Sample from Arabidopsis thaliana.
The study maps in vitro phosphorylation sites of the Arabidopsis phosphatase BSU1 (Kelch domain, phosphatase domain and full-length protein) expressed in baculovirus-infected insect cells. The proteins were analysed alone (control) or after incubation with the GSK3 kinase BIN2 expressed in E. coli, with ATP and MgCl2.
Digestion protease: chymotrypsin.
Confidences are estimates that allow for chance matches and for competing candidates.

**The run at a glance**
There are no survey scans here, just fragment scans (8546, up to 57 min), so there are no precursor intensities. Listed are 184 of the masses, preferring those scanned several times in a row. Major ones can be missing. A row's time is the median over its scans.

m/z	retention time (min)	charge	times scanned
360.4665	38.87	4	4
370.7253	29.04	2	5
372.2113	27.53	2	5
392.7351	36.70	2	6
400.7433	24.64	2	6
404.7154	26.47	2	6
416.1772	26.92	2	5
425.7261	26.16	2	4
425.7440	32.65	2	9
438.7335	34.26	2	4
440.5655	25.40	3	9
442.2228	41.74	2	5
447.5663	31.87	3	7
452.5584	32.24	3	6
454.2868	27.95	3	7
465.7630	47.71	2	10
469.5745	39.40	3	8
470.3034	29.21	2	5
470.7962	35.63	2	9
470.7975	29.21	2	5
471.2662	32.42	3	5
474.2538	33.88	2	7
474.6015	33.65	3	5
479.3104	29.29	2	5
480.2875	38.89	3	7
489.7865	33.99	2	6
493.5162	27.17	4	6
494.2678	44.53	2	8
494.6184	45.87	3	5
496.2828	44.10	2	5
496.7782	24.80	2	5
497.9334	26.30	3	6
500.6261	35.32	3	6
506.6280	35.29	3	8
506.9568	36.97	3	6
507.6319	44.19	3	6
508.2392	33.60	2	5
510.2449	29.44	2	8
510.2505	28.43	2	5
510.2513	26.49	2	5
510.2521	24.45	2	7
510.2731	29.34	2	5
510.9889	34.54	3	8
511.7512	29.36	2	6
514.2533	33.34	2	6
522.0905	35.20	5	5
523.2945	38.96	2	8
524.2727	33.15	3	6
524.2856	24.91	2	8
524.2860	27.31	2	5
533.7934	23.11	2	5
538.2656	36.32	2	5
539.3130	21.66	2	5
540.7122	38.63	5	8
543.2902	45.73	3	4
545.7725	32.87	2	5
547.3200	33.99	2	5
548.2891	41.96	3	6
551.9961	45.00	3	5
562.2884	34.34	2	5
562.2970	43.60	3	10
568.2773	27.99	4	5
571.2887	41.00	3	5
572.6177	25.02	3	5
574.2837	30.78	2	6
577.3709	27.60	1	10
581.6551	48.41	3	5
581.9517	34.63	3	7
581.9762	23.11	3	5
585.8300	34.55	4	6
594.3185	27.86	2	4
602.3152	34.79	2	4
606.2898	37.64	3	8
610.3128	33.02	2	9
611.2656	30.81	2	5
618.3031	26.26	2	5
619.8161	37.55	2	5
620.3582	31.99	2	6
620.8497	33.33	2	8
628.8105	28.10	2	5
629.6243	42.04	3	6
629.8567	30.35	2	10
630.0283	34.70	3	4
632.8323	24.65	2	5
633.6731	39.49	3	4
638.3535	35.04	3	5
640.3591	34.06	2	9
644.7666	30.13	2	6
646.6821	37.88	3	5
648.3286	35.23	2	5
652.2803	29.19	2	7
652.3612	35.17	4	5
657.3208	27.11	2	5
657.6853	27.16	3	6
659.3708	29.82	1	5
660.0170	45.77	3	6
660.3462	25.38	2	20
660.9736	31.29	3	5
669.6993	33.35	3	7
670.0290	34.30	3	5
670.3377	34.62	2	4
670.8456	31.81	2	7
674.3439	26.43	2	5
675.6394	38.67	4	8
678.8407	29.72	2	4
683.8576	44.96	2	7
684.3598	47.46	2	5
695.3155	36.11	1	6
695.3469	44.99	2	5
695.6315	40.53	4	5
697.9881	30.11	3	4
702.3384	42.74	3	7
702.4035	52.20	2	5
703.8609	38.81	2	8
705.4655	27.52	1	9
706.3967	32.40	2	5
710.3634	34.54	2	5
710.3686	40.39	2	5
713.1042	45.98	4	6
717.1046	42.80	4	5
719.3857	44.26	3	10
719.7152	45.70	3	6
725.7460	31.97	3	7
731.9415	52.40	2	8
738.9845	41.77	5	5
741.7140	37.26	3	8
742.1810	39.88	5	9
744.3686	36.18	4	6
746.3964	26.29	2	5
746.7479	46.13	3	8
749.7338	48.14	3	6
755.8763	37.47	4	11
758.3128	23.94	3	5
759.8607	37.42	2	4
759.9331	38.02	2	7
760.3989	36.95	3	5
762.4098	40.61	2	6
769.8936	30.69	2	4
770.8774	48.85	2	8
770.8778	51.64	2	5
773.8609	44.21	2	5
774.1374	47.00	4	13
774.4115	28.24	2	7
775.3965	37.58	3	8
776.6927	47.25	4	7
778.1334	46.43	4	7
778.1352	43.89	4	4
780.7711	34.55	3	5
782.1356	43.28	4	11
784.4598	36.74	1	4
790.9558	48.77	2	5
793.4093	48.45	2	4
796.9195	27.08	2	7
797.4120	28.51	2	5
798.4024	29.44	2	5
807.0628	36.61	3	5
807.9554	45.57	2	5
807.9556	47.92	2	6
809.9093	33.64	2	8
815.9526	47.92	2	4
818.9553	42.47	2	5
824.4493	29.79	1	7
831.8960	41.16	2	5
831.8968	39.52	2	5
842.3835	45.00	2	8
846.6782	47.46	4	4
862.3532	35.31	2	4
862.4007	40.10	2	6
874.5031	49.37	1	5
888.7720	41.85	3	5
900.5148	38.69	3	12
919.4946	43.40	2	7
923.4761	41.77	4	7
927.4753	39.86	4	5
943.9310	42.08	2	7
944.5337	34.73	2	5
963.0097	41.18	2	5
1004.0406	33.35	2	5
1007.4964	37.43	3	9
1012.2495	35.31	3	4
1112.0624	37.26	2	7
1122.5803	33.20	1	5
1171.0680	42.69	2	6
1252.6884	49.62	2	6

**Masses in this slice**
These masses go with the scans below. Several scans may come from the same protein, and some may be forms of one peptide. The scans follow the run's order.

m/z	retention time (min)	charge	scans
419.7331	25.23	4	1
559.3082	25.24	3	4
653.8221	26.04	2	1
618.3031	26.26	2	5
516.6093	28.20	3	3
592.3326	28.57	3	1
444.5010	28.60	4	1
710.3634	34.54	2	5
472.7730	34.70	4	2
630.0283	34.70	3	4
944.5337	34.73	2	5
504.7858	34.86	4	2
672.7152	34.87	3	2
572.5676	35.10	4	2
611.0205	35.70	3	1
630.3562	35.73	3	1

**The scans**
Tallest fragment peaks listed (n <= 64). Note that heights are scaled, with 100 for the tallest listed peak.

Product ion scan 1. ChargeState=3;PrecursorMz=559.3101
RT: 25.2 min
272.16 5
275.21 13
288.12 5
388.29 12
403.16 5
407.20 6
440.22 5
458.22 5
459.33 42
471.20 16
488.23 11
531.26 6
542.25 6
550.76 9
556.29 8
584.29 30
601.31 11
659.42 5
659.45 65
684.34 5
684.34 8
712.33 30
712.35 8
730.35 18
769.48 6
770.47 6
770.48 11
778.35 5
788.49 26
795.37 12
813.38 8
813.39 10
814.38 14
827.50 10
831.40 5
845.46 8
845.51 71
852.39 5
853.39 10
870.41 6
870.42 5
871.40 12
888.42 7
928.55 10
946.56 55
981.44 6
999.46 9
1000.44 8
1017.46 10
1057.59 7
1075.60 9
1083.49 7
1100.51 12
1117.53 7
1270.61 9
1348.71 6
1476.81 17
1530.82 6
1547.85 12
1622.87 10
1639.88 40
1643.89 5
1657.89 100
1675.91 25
Possible sequences:
1. QAKC(cam)LETGETVAIKK (99%)
Ions assigned: y8 = 845.51, y6 = 659.45, y9 = 946.56, y4 = 459.33, b5-NH3 = 584.29, y7 = 788.49, precursor = 1675.91, b6 = 730.35, y13 = 1476.81, b4-NH3 = 471.20, b7-NH3 = 814.38, y2 = 275.21, y14 = 1547.85, b10-H2O = 1100.51, y3 = 388.29, b8-NH3 = 871.40, b4 = 488.23, y7-H2O = 770.48, b5 = 601.31, b7-H2O = 813.39, y9-H2O = 928.55, b9 = 1017.46, y8-H2O = 827.50, b9-H2O = 999.46, b12-H2O = 1270.61, y10 = 1075.60, b10-H2O²⁺ = 550.76, b9-NH3 = 1000.44, b6-H2O = 712.35, b8 = 888.42, y10-H2O = 1057.59, y12 = 1348.71, b7-H2O²⁺ = 407.20, y14-NH3 = 1530.82, internal KC(cam)LE = 531.26, internal TVA = 272.16, internal ETG = 288.12, internal C(cam)LE = 403.16, b8-H2O = 870.42, b7 = 831.40

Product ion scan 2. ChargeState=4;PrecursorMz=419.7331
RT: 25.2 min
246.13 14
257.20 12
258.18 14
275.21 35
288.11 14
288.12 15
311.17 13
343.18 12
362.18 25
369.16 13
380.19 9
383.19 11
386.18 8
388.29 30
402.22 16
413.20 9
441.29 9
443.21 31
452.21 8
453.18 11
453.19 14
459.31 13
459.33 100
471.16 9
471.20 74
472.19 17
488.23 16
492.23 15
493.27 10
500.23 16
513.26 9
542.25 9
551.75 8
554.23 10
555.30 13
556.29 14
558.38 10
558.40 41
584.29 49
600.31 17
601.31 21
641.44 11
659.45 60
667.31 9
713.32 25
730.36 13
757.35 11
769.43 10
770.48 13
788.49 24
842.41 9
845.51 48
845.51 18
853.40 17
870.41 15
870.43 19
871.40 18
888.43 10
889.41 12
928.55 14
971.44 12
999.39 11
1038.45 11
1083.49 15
Same neutral mass as scan 1, in a different charge state and at about the same time. Shared peaks include scan 1's b6, b8, y2, y3, y4, y6, y7 and y8.
Possible sequences:
1. QAKC(cam)LETGETVAIKK (99%)
Ions assigned: y4 = 459.33, b4-NH3 = 471.20, y6 = 659.45, b5-NH3 = 584.29, y8 = 845.51, y5 = 558.40, y2 = 275.21, y3 = 388.29, b6-NH3 = 713.32, y7 = 788.49, b5 = 601.31, b8-NH3 = 871.40, b9-H2O²⁺ = 500.23, internal KC(cam)L = 402.22, b4 = 488.23, b8-H2O = 870.41, y2-NH3 = 258.18, y9-H2O = 928.55, b6 = 730.36, b3-NH3 = 311.17, y7-H2O = 770.48, y2-H2O = 257.20, y6-H2O = 641.44, b8 = 888.43

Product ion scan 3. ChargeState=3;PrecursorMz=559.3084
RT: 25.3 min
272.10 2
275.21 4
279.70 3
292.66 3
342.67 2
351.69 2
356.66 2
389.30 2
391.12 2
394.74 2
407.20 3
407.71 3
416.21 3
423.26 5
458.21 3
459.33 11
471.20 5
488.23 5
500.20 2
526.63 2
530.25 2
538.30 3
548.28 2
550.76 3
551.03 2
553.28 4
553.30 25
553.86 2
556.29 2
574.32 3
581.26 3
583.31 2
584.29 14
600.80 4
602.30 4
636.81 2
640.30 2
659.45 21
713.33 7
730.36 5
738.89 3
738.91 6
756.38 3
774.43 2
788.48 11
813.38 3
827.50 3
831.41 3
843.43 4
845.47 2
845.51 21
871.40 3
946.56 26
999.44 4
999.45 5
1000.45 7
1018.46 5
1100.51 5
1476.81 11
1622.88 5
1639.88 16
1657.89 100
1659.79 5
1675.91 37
The same neutral mass as scan 2, at another charge and at about the same time. The peaks in common include scan 2's b4, b6, y4, y6, y7 and y8.
Possible sequences:
1. QAKC(cam)LETGETVAIKK (99%)
Ions assigned: precursor = 1675.91, y9 = 946.56, precursor-H2O³⁺ = 553.30, y8 = 845.51, y6 = 659.45, b5-NH3 = 584.29, y4 = 459.33, y13 = 1476.81, y7 = 788.48, b6-NH3 = 713.33, b9-NH3 = 1000.45, y13²⁺ = 738.91, b10-H2O = 1100.51, y8²⁺ = 423.26, b9-H2O = 999.45, b4-NH3 = 471.20, b6 = 730.36, b4 = 488.23, y8-H2O = 827.50, y10²⁺ = 538.30, b7-H2O²⁺ = 407.20, b7-H2O = 813.38, b8-NH3 = 871.40, b10-H2O²⁺ = 550.76, y5²⁺ = 279.70, b7 = 831.41, b7²⁺ = 416.21, b14-H2O²⁺ = 756.38, y7²⁺ = 394.74, y14²⁺ = 774.43, b5-H2O = 583.31

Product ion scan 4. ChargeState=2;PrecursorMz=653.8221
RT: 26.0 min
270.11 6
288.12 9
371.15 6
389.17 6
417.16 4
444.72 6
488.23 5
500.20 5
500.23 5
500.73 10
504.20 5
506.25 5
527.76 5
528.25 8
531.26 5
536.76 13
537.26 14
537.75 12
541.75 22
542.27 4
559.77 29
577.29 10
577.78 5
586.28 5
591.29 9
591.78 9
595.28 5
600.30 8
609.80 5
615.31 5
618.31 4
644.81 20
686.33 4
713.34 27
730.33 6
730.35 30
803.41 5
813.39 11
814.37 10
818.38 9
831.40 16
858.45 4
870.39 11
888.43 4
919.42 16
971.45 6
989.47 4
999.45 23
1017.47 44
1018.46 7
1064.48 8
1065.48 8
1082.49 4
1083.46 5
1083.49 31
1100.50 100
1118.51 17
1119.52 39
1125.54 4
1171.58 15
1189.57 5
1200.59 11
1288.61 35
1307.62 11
Relative to scan 2, the neutral mass is about 369.27 Da lighter. The peaks in common include that scan's b4, b6 and b8.
Possible sequences:
1. QAKC(cam)LETGETVA (99%)
Ions assigned: b10-H2O = 1100.50, b9 = 1017.47, b6 = 730.35, b10²⁺ = 559.77, b6-NH3 = 713.34, b9-H2O = 999.45, precursor-H2O²⁺ = 644.81, b10 = 1118.51, b7 = 831.40, b7-H2O = 813.39, b7-NH3 = 814.37, b9-NH3²⁺ = 500.73, y6 = 577.29, internal ETG = 288.12, b11-H2O²⁺ = 600.30, internal ETG-H2O = 270.11, b8²⁺ = 444.72, internal TGET = 389.17, internal KC(cam)LE = 531.26, a7 = 803.41, b9-H2O²⁺ = 500.23, b4 = 488.23, b8 = 888.43, a9 = 989.47

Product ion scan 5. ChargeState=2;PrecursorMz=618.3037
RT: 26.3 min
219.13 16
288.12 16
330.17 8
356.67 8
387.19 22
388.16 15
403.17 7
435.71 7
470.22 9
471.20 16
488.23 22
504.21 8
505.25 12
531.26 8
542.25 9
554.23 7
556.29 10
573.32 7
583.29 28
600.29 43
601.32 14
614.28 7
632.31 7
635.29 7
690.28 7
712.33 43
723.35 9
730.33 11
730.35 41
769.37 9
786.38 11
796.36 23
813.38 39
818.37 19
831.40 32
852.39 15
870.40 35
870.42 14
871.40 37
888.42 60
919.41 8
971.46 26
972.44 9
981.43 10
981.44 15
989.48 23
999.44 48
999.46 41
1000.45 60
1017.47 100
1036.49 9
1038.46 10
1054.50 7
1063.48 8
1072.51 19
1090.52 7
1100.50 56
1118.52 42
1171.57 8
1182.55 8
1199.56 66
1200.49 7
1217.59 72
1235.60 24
Compared with scan 4, this peptide measures about 71.04 Da lighter. The peaks in common include scan 4's b4, b6, b7, b8, b9 and b10.
Possible sequences:
1. QAKC(cam)LETGETV (99%)
Ions assigned: b9 = 1017.47, b8 = 888.42, b9-NH3 = 1000.45, b10-H2O = 1100.50, b10 = 1118.52, b6 = 730.35, b9-H2O = 999.46, b8-NH3 = 871.40, b7 = 831.40, precursor = 1235.60, a9 = 989.48, b4 = 488.23, y4-H2O = 387.19, y2 = 219.13, b4-NH3 = 471.20, internal ETG = 288.12, b8-H2O = 870.42, b5 = 601.32, b4-H2O = 470.22, internal C(cam)LET = 504.21, b6-H2O²⁺ = 356.67, y3-H2O = 330.17, a5 = 573.32, y10-NH3 = 1090.52, internal C(cam)LE = 403.17, y6 = 635.29, b8-H2O²⁺ = 435.71

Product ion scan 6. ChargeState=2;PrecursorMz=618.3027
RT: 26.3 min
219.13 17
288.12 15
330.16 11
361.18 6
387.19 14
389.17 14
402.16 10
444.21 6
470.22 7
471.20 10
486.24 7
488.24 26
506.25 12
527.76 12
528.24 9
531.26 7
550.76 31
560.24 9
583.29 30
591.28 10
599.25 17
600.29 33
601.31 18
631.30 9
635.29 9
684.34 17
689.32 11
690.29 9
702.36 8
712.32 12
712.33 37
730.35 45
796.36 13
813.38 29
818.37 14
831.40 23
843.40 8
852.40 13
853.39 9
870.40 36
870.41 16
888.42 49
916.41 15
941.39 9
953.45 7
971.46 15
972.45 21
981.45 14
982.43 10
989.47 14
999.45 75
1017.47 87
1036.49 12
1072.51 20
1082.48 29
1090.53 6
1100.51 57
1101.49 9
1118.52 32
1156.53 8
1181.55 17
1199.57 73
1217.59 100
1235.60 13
Same precursor as scan 5 and at about the same time. Shared peaks include scan 5's b5, b6, b7, b8, b9, b10, y2 and y6.
Possible sequences:
1. QAKC(cam)LETGETV (99%)
Ions assigned: b9 = 1017.47, b9-H2O = 999.45, b10-H2O = 1100.51, b8 = 888.42, b6 = 730.35, b6-H2O = 712.33, b10 = 1118.52, b10-H2O²⁺ = 550.76, b7-H2O = 813.38, b4 = 488.24, b7 = 831.40, b5 = 601.31, y2 = 219.13, b8-H2O = 870.41, internal ETG = 288.12, a9 = 989.47, internal TGET = 389.17, y4-H2O = 387.19, y5 = 506.25, y9 = 1036.49, y3-H2O = 330.16, b4-NH3 = 471.20, b10-NH3 = 1101.49, y6 = 635.29, a6 = 702.36, internal KC(cam)LE = 531.26, b4-H2O = 470.22, y10-NH3 = 1090.53

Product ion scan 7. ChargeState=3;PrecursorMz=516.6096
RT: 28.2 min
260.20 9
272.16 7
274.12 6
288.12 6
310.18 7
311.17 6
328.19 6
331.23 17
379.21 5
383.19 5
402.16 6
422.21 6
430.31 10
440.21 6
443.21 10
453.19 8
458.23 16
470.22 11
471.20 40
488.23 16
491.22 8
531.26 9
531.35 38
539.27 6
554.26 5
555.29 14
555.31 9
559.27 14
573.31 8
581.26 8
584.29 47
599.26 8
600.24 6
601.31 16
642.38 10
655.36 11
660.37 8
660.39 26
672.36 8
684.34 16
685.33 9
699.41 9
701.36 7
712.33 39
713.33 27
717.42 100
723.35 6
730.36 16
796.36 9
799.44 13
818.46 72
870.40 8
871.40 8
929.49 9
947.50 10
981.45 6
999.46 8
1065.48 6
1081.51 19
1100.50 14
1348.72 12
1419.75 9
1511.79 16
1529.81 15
Compared with scan 2, the neutral mass is about 128.10 Da lighter. Shared peaks include scan 2's b4, b5 and b6. Shifted by that mass: scan 2's y4 to 331.23 (y3 here), y5 to 430.31 (y4 here), y6 to 531.35 (y5 here), y7 to 660.39 (y6 here), y8 to 717.42 (y7 here).
Possible sequences:
1. QAKC(cam)LETGETVAIK (99%)
Ions assigned: y7 = 717.42, y8 = 818.46, b5-NH3 = 584.29, b4-NH3 = 471.20, y5 = 531.35, b6-NH3 = 713.33, y6 = 660.39, y3 = 331.23, b5 = 601.31, b4 = 488.23, b6 = 730.36, b10-H2O = 1100.50, y12 = 1348.72, b4-H2O = 470.22, y4 = 430.31, y6-H2O = 642.38, y9 = 947.50, y13 = 1419.75, y7-H2O = 699.41, internal KC(cam)LE = 531.26, y9-H2O = 929.49, y2 = 260.20, b9-H2O = 999.46, b8-H2O = 870.40, b8-NH3 = 871.40, internal TVA = 272.16, b13²⁺ = 701.36, b3 = 328.19, b3-NH3 = 311.17, internal ETG = 288.12, internal C(cam)L = 274.12

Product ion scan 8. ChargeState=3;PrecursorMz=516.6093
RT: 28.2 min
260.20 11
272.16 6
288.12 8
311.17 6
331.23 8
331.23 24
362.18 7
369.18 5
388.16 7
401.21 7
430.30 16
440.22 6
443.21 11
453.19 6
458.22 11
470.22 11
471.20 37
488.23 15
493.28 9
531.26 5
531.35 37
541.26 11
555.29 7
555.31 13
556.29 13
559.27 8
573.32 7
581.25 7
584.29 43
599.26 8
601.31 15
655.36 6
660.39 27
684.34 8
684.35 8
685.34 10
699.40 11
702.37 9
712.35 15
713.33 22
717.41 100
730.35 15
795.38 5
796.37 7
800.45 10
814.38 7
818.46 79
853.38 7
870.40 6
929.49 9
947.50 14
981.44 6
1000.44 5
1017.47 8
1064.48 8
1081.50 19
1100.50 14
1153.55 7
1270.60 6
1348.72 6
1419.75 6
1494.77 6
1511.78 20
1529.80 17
Same precursor as scan 7 and at about the same time. The peaks in common include scan 7's y4, y5, y6, y7, y8, y9, y12 and y13.
Possible sequences:
1. QAKC(cam)LETGETVAIK (99%)
Ions assigned: y7 = 717.41, y8 = 818.46, b5-NH3 = 584.29, y5 = 531.35, b4-NH3 = 471.20, y6 = 660.39, y3 = 331.23, b6-NH3 = 713.33, y4 = 430.30, b6-H2O = 712.35, b4 = 488.23, b5 = 601.31, b6 = 730.35, b10-H2O = 1100.50, y9 = 947.50, b4-H2O = 470.22, y7-H2O = 699.40, y2 = 260.20, y8-H2O = 800.45, y9-H2O = 929.49, internal ETG = 288.12, b9 = 1017.47, internal LETG = 401.21, a5 = 573.32, b7-NH3 = 814.38, y13 = 1419.75, b3-NH3 = 311.17, y12 = 1348.72, b12-H2O = 1270.60, internal TVA = 272.16, internal KC(cam)LE = 531.26, b9-NH3 = 1000.44

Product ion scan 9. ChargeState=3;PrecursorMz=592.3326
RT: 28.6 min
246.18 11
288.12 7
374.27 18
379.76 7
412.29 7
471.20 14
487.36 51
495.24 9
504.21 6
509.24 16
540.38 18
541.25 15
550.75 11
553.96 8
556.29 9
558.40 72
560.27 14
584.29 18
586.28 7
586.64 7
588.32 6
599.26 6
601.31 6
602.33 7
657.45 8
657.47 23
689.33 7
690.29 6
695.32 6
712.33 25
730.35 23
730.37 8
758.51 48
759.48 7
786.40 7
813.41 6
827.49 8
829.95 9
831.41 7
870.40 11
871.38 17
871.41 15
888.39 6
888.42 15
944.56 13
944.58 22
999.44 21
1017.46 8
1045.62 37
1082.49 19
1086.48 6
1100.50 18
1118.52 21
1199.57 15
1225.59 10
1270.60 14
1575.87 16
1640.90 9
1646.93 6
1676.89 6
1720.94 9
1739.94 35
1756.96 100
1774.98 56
Against scan 1, the neutral mass is about 99.07 Da heavier. The peaks in common include scan 1's b5, b6, b7, b8 and b9. Moved by the same mass: that scan's y2 to 374.27 (y3 here), y3 to 487.36 (y4 here), y4 to 558.40 (y5 here), y6 to 758.51 (y7 here), y8 to 944.58 (y9 here).
Possible sequences:
1. QAKC(cam)LETGETVAIKKV (99%)
Ions assigned: y5 = 558.40, precursor = 1774.98, y4 = 487.36, y7 = 758.51, y10 = 1045.62, b6-H2O = 712.33, y6 = 657.47, b6 = 730.35, y9 = 944.58, b10 = 1118.52, b9-H2O = 999.44, y3 = 374.27, b5-NH3 = 584.29, b10-H2O = 1100.50, b9²⁺ = 509.24, y14 = 1575.87, b8-NH3 = 871.41, b8 = 888.42, b11-H2O = 1199.57, b12-H2O = 1270.60, b4-NH3 = 471.20, b10-H2O²⁺ = 550.75, b8-H2O = 870.40, y2 = 246.18, b9 = 1017.46, internal VAIK = 412.29, y7²⁺ = 379.76, b7 = 831.41, internal ETG = 288.12, b5 = 601.31, internal C(cam)LET = 504.21, y15 = 1646.93

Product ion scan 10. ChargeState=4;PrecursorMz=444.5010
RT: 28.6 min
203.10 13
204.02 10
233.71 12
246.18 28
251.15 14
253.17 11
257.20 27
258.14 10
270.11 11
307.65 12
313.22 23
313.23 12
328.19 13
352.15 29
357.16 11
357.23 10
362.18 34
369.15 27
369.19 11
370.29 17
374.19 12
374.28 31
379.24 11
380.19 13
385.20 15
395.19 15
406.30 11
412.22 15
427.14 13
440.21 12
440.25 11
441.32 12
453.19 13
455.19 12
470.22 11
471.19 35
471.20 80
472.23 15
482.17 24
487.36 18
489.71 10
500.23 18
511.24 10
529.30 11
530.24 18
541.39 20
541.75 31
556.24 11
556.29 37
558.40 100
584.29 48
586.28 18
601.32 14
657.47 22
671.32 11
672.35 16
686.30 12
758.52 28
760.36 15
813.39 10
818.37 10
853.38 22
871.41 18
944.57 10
Same neutral mass as scan 9, in a different charge state and at about the same time. Recurring here: scan 9's y2, y3, y4, y5, y6, y7 and y9.
Possible sequences:
1. QAKC(cam)LETGETVAIKKV (99%)
Ions assigned: y5 = 558.40, b4-NH3 = 471.20, y3 = 374.28, y2 = 246.18, y7 = 758.52, internal AIK = 313.22, y6 = 657.47, y4 = 487.36, b9-H2O²⁺ = 500.23, b7-H2O = 813.39, y9 = 944.57

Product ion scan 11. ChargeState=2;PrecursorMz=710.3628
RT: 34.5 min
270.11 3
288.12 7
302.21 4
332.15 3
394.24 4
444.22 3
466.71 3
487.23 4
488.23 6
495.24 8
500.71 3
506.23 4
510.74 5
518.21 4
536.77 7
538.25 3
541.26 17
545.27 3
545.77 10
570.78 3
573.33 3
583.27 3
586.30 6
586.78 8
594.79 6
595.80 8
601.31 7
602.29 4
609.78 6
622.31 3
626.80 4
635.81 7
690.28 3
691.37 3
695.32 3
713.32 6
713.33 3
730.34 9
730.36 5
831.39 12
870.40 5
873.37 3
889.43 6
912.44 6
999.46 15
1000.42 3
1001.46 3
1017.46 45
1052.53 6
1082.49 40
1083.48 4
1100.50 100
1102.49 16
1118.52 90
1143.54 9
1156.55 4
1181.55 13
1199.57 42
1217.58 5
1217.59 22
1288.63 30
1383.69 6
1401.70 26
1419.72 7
Compared with scan 4, this peptide measures about 113.08 Da heavier. Shared peaks include that scan's b4, b6, b7, b9 and b10.
Possible sequences:
1. QAKC(cam)LETGETVAI (99%)
Ions assigned: b10-H2O = 1100.50, b10 = 1118.52, b9 = 1017.46, b11-H2O = 1199.57, b12 = 1288.63, b9-H2O = 999.46, b7 = 831.39, internal ETG = 288.12, b5 = 601.31, precursor = 1419.72, b12-H2O²⁺ = 635.81, b4 = 488.23, b6 = 730.36, b11 = 1217.58, y11-NH3²⁺ = 602.29, y3 = 302.21, b6-NH3 = 713.33

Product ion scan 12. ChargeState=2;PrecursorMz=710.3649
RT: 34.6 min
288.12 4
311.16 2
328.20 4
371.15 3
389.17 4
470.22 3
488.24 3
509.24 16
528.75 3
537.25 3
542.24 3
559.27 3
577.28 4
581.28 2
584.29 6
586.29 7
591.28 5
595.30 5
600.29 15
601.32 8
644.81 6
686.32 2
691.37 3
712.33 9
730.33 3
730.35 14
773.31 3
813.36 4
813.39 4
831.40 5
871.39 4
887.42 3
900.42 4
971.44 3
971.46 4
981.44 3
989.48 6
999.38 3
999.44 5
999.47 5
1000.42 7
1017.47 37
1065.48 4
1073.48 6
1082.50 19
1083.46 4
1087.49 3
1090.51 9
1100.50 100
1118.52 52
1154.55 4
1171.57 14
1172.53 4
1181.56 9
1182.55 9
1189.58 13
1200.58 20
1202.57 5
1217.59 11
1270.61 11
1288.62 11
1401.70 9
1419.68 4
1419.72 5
Same precursor as scan 11 and at about the same time. The peaks in common include that scan's b4, b5, b6, b7, b9, b10, b11 and b12.
Possible sequences:
1. QAKC(cam)LETGETVAI (99%)
Ions assigned: b10-H2O = 1100.50, b10 = 1118.52, b9 = 1017.47, b11-NH3 = 1200.58, b9²⁺ = 509.24, b11-H2O²⁺ = 600.29, b6 = 730.35, a11 = 1189.58, b12-H2O = 1270.61, b12 = 1288.62, b11 = 1217.59, a10 = 1090.51, b5 = 601.32, b9-NH3 = 1000.42, b5-NH3 = 584.29, b12²⁺ = 644.81, b7 = 831.40, precursor = 1419.72, b9-H2O = 999.47, b7-H2O = 813.39, b8-NH3 = 871.39, b3 = 328.20, internal TGET = 389.17, internal ETG = 288.12, b4 = 488.24, b4-H2O = 470.22

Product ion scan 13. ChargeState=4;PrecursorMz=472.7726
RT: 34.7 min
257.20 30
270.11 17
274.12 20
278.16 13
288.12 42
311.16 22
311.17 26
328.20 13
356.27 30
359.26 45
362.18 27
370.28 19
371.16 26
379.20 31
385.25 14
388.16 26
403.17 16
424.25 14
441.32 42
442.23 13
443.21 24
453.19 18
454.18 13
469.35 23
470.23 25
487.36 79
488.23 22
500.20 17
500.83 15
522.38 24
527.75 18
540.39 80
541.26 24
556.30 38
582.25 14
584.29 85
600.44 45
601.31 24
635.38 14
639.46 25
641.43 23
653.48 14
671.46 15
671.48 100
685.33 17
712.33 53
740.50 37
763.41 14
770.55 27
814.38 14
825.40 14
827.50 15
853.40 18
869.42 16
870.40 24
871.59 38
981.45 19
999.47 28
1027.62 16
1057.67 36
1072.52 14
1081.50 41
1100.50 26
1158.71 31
Compared with scan 9, the neutral mass is about 113.09 Da heavier. The peaks in common include that scan's b5. Shifted by that mass: scan 9's y2 to 359.26 (y3 here), y3 to 487.36 (y4 here), y4 to 600.44 (y5 here), y5 to 671.48 (y6 here), y6 to 770.55 (y7 here).
Possible sequences:
1. QAKC(cam)LETGETVAIKKVL (99%)
Ions assigned: y6 = 671.48, b5-NH3 = 584.29, y4 = 487.36, y3 = 359.26, y5 = 600.44, internal ETG = 288.12, internal AIKK = 441.32, y8 = 871.59, y10 = 1057.67, y11 = 1158.71, internal KK = 257.20, internal KKV = 356.27, y7 = 770.55, b3-NH3 = 311.17, b10-H2O = 1100.50, b5 = 601.31, y4-H2O = 469.35, b4 = 488.23, internal C(cam)L = 274.12, internal IKK = 370.28, internal ETG-H2O = 270.11, internal C(cam)LE = 403.17, y9²⁺ = 500.83, y12-H2O²⁺ = 635.38, internal TVAI = 385.25, b7-NH3 = 814.38, b3 = 328.20

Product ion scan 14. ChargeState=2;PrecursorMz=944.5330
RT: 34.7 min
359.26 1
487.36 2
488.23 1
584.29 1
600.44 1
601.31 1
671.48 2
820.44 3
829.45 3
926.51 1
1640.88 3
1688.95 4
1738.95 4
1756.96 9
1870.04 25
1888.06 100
Same neutral mass as scan 13, at another charge and at about the same time. Recurring here: scan 13's b4, b5, y3, y4, y5 and y6.
Possible sequences:
1. QAKC(cam)LETGETVAIKKVL (99%)
Ions assigned: precursor = 1888.06, b16 = 1756.96, b16-H2O = 1738.95, y15 = 1688.95, b15-NH3 = 1640.88, b15²⁺ = 829.45, b15-H2O²⁺ = 820.44, y4 = 487.36, y6 = 671.48, b4 = 488.23, y3 = 359.26, y5 = 600.44, b5 = 601.31, b5-NH3 = 584.29

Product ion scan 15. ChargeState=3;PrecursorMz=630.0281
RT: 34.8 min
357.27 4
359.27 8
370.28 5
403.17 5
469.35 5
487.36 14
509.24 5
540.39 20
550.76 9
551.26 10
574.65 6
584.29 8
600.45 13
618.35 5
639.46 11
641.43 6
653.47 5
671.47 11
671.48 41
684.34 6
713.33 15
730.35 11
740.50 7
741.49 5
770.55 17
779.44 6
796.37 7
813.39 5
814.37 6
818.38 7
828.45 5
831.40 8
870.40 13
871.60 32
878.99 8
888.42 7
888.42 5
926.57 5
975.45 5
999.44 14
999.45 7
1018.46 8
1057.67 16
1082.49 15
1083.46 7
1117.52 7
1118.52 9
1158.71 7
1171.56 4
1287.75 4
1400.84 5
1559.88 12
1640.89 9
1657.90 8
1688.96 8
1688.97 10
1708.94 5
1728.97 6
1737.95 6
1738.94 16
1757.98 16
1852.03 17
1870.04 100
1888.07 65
Same neutral mass as scan 13, in a different charge state and at about the same time. The peaks in common include that scan's y3, y4, y5, y6, y7, y8, y10 and y11.
Possible sequences:
1. QAKC(cam)LETGETVAIKKVL (99%)
Ions assigned: precursor = 1888.07, y6 = 671.48, y8 = 871.60, y7 = 770.55, y10 = 1057.67, b16-H2O = 1738.94, b6-NH3 = 713.33, y4 = 487.36, y5 = 600.45, b6 = 730.35, b10-NH3²⁺ = 551.26, b10 = 1118.52, b10-H2O²⁺ = 550.76, b15-NH3 = 1640.89, b7 = 831.40, b5-NH3 = 584.29, y3 = 359.27, y15 = 1688.96, b15 = 1657.90, b16²⁺ = 878.99, b9-H2O = 999.45, y11 = 1158.71, b7-NH3 = 814.37, y13 = 1400.84, b8 = 888.42, b9²⁺ = 509.24, internal C(cam)LE = 403.17, b7-H2O = 813.39, internal IKK = 370.28, y12 = 1287.75

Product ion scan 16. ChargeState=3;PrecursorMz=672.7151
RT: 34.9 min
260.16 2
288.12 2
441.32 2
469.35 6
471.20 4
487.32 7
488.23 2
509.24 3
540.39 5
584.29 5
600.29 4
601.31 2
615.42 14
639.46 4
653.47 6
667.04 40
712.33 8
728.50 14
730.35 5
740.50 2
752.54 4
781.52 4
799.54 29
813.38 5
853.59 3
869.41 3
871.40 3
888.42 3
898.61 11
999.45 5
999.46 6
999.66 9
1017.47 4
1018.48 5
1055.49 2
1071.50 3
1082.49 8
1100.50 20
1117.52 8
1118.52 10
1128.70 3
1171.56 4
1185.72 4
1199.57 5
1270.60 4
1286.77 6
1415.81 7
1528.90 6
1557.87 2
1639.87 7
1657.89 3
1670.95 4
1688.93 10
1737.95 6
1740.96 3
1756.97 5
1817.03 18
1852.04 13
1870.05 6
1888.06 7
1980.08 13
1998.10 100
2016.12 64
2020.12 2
Compared with scan 15, this peptide measures about 128.06 Da heavier. Shared peaks include that scan's b6, b8, b9²⁺, b10 and b15. Moved by the same mass: that scan's y3 to 487.32 (y4 here), y4 to 615.42 (y5 here), y5 to 728.50 (y6 here), y6 to 799.54 (y7 here), y7 to 898.61 (y8 here).
Possible sequences:
1. QAKC(cam)LETGETVAIKKVLQ (99%)
Ions assigned: precursor = 2016.12, precursor-NH3³⁺ = 667.04, y7 = 799.54, b10-H2O = 1100.50, y16 = 1817.03, y5 = 615.42, y6 = 728.50, b17-H2O = 1852.04, y8 = 898.61, b10 = 1118.52, y15 = 1688.93, y9 = 999.66, y17 = 1888.06, y4 = 487.32, y13 = 1415.81, y12 = 1286.77, internal IKKV = 469.35, y14 = 1528.90, b9-H2O = 999.46, b17 = 1870.05, b5-NH3 = 584.29, b9+i = 1018.48, b16 = 1756.97, b6 = 730.35, b11-H2O = 1199.57, b11-H2O²⁺ = 600.29, y11 = 1185.72, b9 = 1017.47, b12-H2O = 1270.60, b4-NH3 = 471.20, b8 = 888.42, y10 = 1128.70, b9²⁺ = 509.24, b8-NH3 = 871.40, b15 = 1657.89, internal ETG = 288.12, b4 = 488.23, b5 = 601.31, y2 = 260.16, internal AIKK = 441.32

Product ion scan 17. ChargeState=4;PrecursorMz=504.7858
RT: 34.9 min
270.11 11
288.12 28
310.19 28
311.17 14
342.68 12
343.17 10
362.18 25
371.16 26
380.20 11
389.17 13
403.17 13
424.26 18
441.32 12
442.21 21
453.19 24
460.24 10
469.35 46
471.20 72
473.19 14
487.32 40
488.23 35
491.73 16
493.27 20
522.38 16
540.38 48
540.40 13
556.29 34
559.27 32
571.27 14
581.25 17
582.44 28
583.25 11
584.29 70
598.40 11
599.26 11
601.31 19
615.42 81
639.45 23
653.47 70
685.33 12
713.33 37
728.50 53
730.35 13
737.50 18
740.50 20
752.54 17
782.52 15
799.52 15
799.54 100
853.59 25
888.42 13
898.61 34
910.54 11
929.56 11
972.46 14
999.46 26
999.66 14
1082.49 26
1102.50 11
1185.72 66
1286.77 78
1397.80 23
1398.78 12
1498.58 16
Same neutral mass as scan 16, in a different charge state and at about the same time. The peaks in common include scan 16's y4, y5, y6, y7, y8, y9, y11 and y12.
Possible sequences:
1. QAKC(cam)LETGETVAIKKVLQ (99%)
Ions assigned: y7 = 799.54, y5 = 615.42, y12 = 1286.77, b4-NH3 = 471.20, b5-NH3 = 584.29, y11 = 1185.72, y6 = 728.50, internal IKKV = 469.35, y4 = 487.32, b6-NH3 = 713.33, b4 = 488.23, y8 = 898.61, b3-H2O = 310.19, internal ETG = 288.12, b9-H2O = 999.46, y13-H2O = 1397.80, b5 = 601.31, y7-NH3 = 782.52, b3-NH3 = 311.17, y9 = 999.66, b6 = 730.35, b8 = 888.42, internal TGET = 389.17, internal AIKK = 441.32, y13-NH3 = 1398.78, y5-NH3 = 598.40, internal ETG-H2O = 270.11, a4 = 460.24

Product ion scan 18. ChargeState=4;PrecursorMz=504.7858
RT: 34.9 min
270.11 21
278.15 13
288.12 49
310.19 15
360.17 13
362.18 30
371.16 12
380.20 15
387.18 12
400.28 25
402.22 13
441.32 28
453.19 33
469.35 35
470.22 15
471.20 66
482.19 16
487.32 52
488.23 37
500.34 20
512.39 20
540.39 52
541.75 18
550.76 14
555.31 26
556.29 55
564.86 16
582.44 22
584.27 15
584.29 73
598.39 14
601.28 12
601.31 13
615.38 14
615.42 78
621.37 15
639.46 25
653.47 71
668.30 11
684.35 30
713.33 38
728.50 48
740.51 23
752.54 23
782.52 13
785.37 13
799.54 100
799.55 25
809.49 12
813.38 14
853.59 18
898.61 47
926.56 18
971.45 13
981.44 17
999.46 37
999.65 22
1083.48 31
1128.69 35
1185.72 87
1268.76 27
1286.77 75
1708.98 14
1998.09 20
The same precursor as scan 17 and at about the same time. Recurring here: that scan's y4, y5, y6, y7, y8, y9, y11 and y12.
Possible sequences:
1. QAKC(cam)LETGETVAIKKVLQ (99%)
Ions assigned: y7 = 799.54, y11 = 1185.72, y5 = 615.42, y12 = 1286.77, b5-NH3 = 584.29, b4-NH3 = 471.20, y4 = 487.32, internal ETG = 288.12, y6 = 728.50, y8 = 898.61, b6-NH3 = 713.33, b4 = 488.23, b9-H2O = 999.46, internal IKKV = 469.35, y10 = 1128.69, internal AIKK = 441.32, y12-H2O = 1268.76, y7²⁺ = 400.28, y9 = 999.65, internal ETG-H2O = 270.11, y9²⁺ = 500.34, y10²⁺ = 564.86, b4-H2O = 470.22, b3-H2O = 310.19, b10-H2O²⁺ = 550.76, y5-NH3 = 598.39, internal AKC(cam) = 360.17, y7-NH3 = 782.52, internal KC(cam)L = 402.22, b5 = 601.31

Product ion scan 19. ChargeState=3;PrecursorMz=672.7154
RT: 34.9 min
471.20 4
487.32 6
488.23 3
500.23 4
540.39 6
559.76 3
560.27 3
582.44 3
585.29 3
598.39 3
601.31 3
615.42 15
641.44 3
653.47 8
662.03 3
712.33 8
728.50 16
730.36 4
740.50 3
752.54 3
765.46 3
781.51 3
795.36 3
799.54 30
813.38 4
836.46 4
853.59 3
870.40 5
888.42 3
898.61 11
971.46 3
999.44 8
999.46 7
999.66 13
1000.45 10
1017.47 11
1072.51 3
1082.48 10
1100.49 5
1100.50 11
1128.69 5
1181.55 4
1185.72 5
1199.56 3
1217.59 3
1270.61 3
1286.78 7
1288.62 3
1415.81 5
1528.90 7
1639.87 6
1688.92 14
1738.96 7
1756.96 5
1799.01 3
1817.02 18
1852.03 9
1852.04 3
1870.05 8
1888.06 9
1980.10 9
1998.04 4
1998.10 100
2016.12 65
Same precursor as scan 16 and at about the same time. Recurring here: that scan's y10, y11, y12, y13, y14, y15, y16 and y17.
Possible sequences:
1. QAKC(cam)LETGETVAIKKVLQ (99%)
Ions assigned: precursor = 2016.12, y7 = 799.54, y16 = 1817.02, y6 = 728.50, y5 = 615.42, y15 = 1688.92, y9 = 999.66, y8 = 898.61, b10-H2O = 1100.50, b9 = 1017.47, b9-NH3 = 1000.45, y17 = 1888.06, b17 = 1870.05, y14 = 1528.90, y12 = 1286.78, b16-H2O = 1738.96, b9-H2O = 999.46, y4 = 487.32, b15-H2O = 1639.87, y13 = 1415.81, b16 = 1756.96, y11 = 1185.72, y10 = 1128.69, b6 = 730.36, b9-H2O²⁺ = 500.23, b4-NH3 = 471.20, b10²⁺+i = 560.27, b11-H2O = 1199.56, b12-H2O = 1270.61, b17-H2O = 1852.04, y16-H2O = 1799.01, b12 = 1288.62, b5 = 601.31, b8 = 888.42, y5-NH3 = 598.39, b4 = 488.23, b10²⁺ = 559.76, b11 = 1217.59

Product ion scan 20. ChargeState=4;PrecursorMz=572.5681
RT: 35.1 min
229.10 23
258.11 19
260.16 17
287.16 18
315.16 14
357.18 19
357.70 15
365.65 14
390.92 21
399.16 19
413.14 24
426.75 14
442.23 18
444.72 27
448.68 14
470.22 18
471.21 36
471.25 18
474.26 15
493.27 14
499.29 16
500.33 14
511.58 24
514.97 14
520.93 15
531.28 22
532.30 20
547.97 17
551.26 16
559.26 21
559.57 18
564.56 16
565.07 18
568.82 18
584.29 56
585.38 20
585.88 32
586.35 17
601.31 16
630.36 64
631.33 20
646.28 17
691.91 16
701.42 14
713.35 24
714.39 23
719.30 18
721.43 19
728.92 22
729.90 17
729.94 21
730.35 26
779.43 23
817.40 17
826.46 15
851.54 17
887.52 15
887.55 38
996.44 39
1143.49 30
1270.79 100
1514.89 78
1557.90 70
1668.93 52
Compared with scan 19, this peptide measures about 271.12 Da heavier. Shared peaks include that scan's b5 and b6. Moved by the same mass: that scan's y9 to 1270.79 (y11 here), y12 to 1557.90 (y14 here).
Possible sequences:
1. QAKC(cam)LETGETVAIKKVLQDR (90%)
Ions assigned: y11 = 1270.79, y14 = 1557.90, y5 = 630.36, b5-NH3 = 584.29, y15-H2O = 1668.93, b4-NH3 = 471.21, b8²⁺ = 444.72, b6 = 730.35, y4 = 531.28, y13²⁺ = 728.92, y10²⁺ = 585.38, internal LQD = 357.18, b4-H2O = 470.22, b5 = 601.31, y12-NH3²⁺ = 691.91, y8²⁺ = 500.33

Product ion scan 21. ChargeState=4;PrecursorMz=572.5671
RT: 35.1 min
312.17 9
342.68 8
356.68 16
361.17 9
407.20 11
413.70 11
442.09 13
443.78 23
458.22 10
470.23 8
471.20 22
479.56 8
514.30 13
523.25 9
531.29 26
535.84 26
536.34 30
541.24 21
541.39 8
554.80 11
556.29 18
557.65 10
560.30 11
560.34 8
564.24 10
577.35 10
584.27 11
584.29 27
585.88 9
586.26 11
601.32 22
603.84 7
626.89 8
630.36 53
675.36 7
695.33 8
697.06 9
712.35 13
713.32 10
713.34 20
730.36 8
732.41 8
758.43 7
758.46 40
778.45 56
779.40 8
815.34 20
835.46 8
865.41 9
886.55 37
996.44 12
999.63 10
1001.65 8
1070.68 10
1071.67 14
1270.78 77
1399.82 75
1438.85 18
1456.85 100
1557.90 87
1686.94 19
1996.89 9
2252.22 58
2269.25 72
Same precursor as scan 20 and at about the same time. Shared peaks include that scan's b6, y4, y5, y11 and y14.
Possible sequences:
1. QAKC(cam)LETGETVAIKKVLQDR (99%)
Ions assigned: y13 = 1456.85, y14 = 1557.90, y11 = 1270.78, y12 = 1399.82, y5 = 630.36, y6 = 758.46, y7 = 886.55, y9²⁺+i = 536.34, b5-NH3 = 584.29, y4 = 531.29, y9²⁺ = 535.84, y7²⁺ = 443.78, b5 = 601.32, b4-NH3 = 471.20, b6-NH3 = 713.34, y15 = 1686.94, y13-H2O = 1438.85, b6-H2O²⁺ = 356.68, b6-H2O = 712.35, b7-H2O²⁺ = 407.20, y8 = 999.63, y9 = 1070.68, b6 = 730.36, y11-H2O²⁺ = 626.89, y15-NH3²⁺ = 835.46

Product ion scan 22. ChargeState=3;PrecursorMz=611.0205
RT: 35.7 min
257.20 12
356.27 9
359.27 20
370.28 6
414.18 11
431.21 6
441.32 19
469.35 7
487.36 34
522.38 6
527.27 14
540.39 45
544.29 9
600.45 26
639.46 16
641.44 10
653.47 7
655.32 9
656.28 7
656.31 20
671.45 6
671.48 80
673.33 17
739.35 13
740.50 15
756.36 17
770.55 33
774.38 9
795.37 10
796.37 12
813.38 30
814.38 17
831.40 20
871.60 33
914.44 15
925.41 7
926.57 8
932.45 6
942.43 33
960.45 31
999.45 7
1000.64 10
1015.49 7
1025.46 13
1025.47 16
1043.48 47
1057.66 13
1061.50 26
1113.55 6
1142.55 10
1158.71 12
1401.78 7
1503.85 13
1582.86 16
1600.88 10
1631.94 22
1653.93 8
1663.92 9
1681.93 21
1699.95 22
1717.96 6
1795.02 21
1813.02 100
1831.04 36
Relative to scan 14, the neutral mass is about 57.01 Da lighter. Recurring here: that scan's y3, y4, y5 and y6. Moved by the same mass: scan 14's b4 to 431.21, b5 to 544.29, b16 to 1699.95, y15 to 1631.94.
Possible sequences:
1. QAKCLETGETVAIKKVL (99%)
Ions assigned: y6 = 671.48, b10-H2O = 1043.48, precursor = 1831.04, y4 = 487.36, y7 = 770.55, y8 = 871.60, b9 = 960.45, y5 = 600.45, b10 = 1061.50, y15 = 1631.94, b16 = 1699.95, b16-H2O = 1681.93, y3 = 359.27, b8 = 831.40, b6-NH3 = 656.31, internal AIKK = 441.32, b8-NH3 = 814.38, b6 = 673.33, b15-H2O = 1582.86, b5-NH3 = 527.27, y10 = 1057.66, y14 = 1503.85, y11 = 1158.71, internal KK = 257.20, b4-NH3 = 414.18, b15 = 1600.88, b11-H2O = 1142.55, y9 = 1000.64, b7 = 774.38, b6-H2O = 655.32, internal KKV = 356.27, b5 = 544.29, y4-H2O = 469.35, a9 = 932.45, b4 = 431.21, internal IKK = 370.28

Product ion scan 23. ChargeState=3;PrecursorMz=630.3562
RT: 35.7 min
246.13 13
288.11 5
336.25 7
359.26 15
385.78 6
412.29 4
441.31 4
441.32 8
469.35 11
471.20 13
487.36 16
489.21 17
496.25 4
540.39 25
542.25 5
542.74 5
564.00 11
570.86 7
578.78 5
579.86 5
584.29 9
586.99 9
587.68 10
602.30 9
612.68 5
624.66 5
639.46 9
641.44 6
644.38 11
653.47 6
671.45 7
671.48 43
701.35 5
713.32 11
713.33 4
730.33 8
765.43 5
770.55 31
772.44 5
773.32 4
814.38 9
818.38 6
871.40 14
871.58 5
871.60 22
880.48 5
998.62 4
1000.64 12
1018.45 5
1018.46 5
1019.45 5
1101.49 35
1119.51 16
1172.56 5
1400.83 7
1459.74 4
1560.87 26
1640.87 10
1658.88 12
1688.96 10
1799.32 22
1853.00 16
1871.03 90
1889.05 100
Compared with scan 15, this peptide measures about 0.98 Da heavier. Recurring here: that scan's y3, y4, y6, y7, y8, y13 and y15. Shifted by that mass: scan 15's b10 to 1119.51, b15 to 1658.88.
Possible sequences:
1. Q(deam)AKC(cam)LETGETVAIKKVL (99%)
Ions assigned: precursor = 1889.05, y6 = 671.48, b10-H2O = 1101.49, y7 = 770.55, y14 = 1560.87, y8 = 871.60, b4 = 489.21, b10 = 1119.51, y4 = 487.36, y3 = 359.26, b8-H2O = 871.40, b4-H2O = 471.20, y9 = 1000.64, b15 = 1658.88, y12²⁺ = 644.38, y4-H2O = 469.35, y15 = 1688.96, b15-H2O = 1640.87, b5-H2O = 584.29, b5 = 602.30, b7-H2O = 814.38, y11-H2O²⁺ = 570.86, y6²⁺ = 336.25, y13 = 1400.83, y7²⁺ = 385.78, y11²⁺ = 579.86, b9+i = 1019.45, b9 = 1018.45, internal VAIK = 412.29, b6-H2O = 713.33

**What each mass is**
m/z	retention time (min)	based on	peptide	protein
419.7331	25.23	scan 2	QAKC(cam)LETGETVAIKK	ASK7 (or a close relative)
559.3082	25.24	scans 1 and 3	QAKC(cam)LETGETVAIKK	ASK7 (or a close relative)
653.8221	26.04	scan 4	QAKC(cam)LETGETVA	ASK7 (or a close relative)
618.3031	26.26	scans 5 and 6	QAKC(cam)LETGETV	ASK7 (or a close relative)
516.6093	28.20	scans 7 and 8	QAKC(cam)LETGETVAIK	ASK7 (or a close relative)
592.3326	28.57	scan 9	QAKC(cam)LETGETVAIKKV	ASK7 (or a close relative)
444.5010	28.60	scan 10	QAKC(cam)LETGETVAIKKV	ASK7 (or a close relative)
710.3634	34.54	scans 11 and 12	QAKC(cam)LETGETVAI	ASK7 (or a close relative)
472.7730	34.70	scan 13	QAKC(cam)LETGETVAIKKVL	ASK7 (or a close relative)
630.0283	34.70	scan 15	QAKC(cam)LETGETVAIKKVL	ASK7 (or a close relative)
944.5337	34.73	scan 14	QAKC(cam)LETGETVAIKKVL	ASK7 (or a close relative)
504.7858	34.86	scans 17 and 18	QAKC(cam)LETGETVAIKKVLQ	ASK7 (or a close relative)
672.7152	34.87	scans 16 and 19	QAKC(cam)LETGETVAIKKVLQ	ASK7 (or a close relative)
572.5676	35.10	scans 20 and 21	QAKC(cam)LETGETVAIKKVLQDR	ASK7 (or a close relative)
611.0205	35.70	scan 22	QAKCLETGETVAIKKVL	ASK7 (or a close relative)
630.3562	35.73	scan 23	Q(deam)AKC(cam)LETGETVAIKKVL	ASK7 (or a close relative)

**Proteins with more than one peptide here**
- Scans 1, 2, 3, 4, 5, 6, 7, 8, 9, 10, 11, 12, 13, 14, 15, 16, 17, 18, 19, 20, 21, 22 and 23: 9 peptides of Shaggy-related protein kinase eta (ASK7, Q39011). These scans cover residues 56-75 of its 380 residues. Each could also come from a close relative.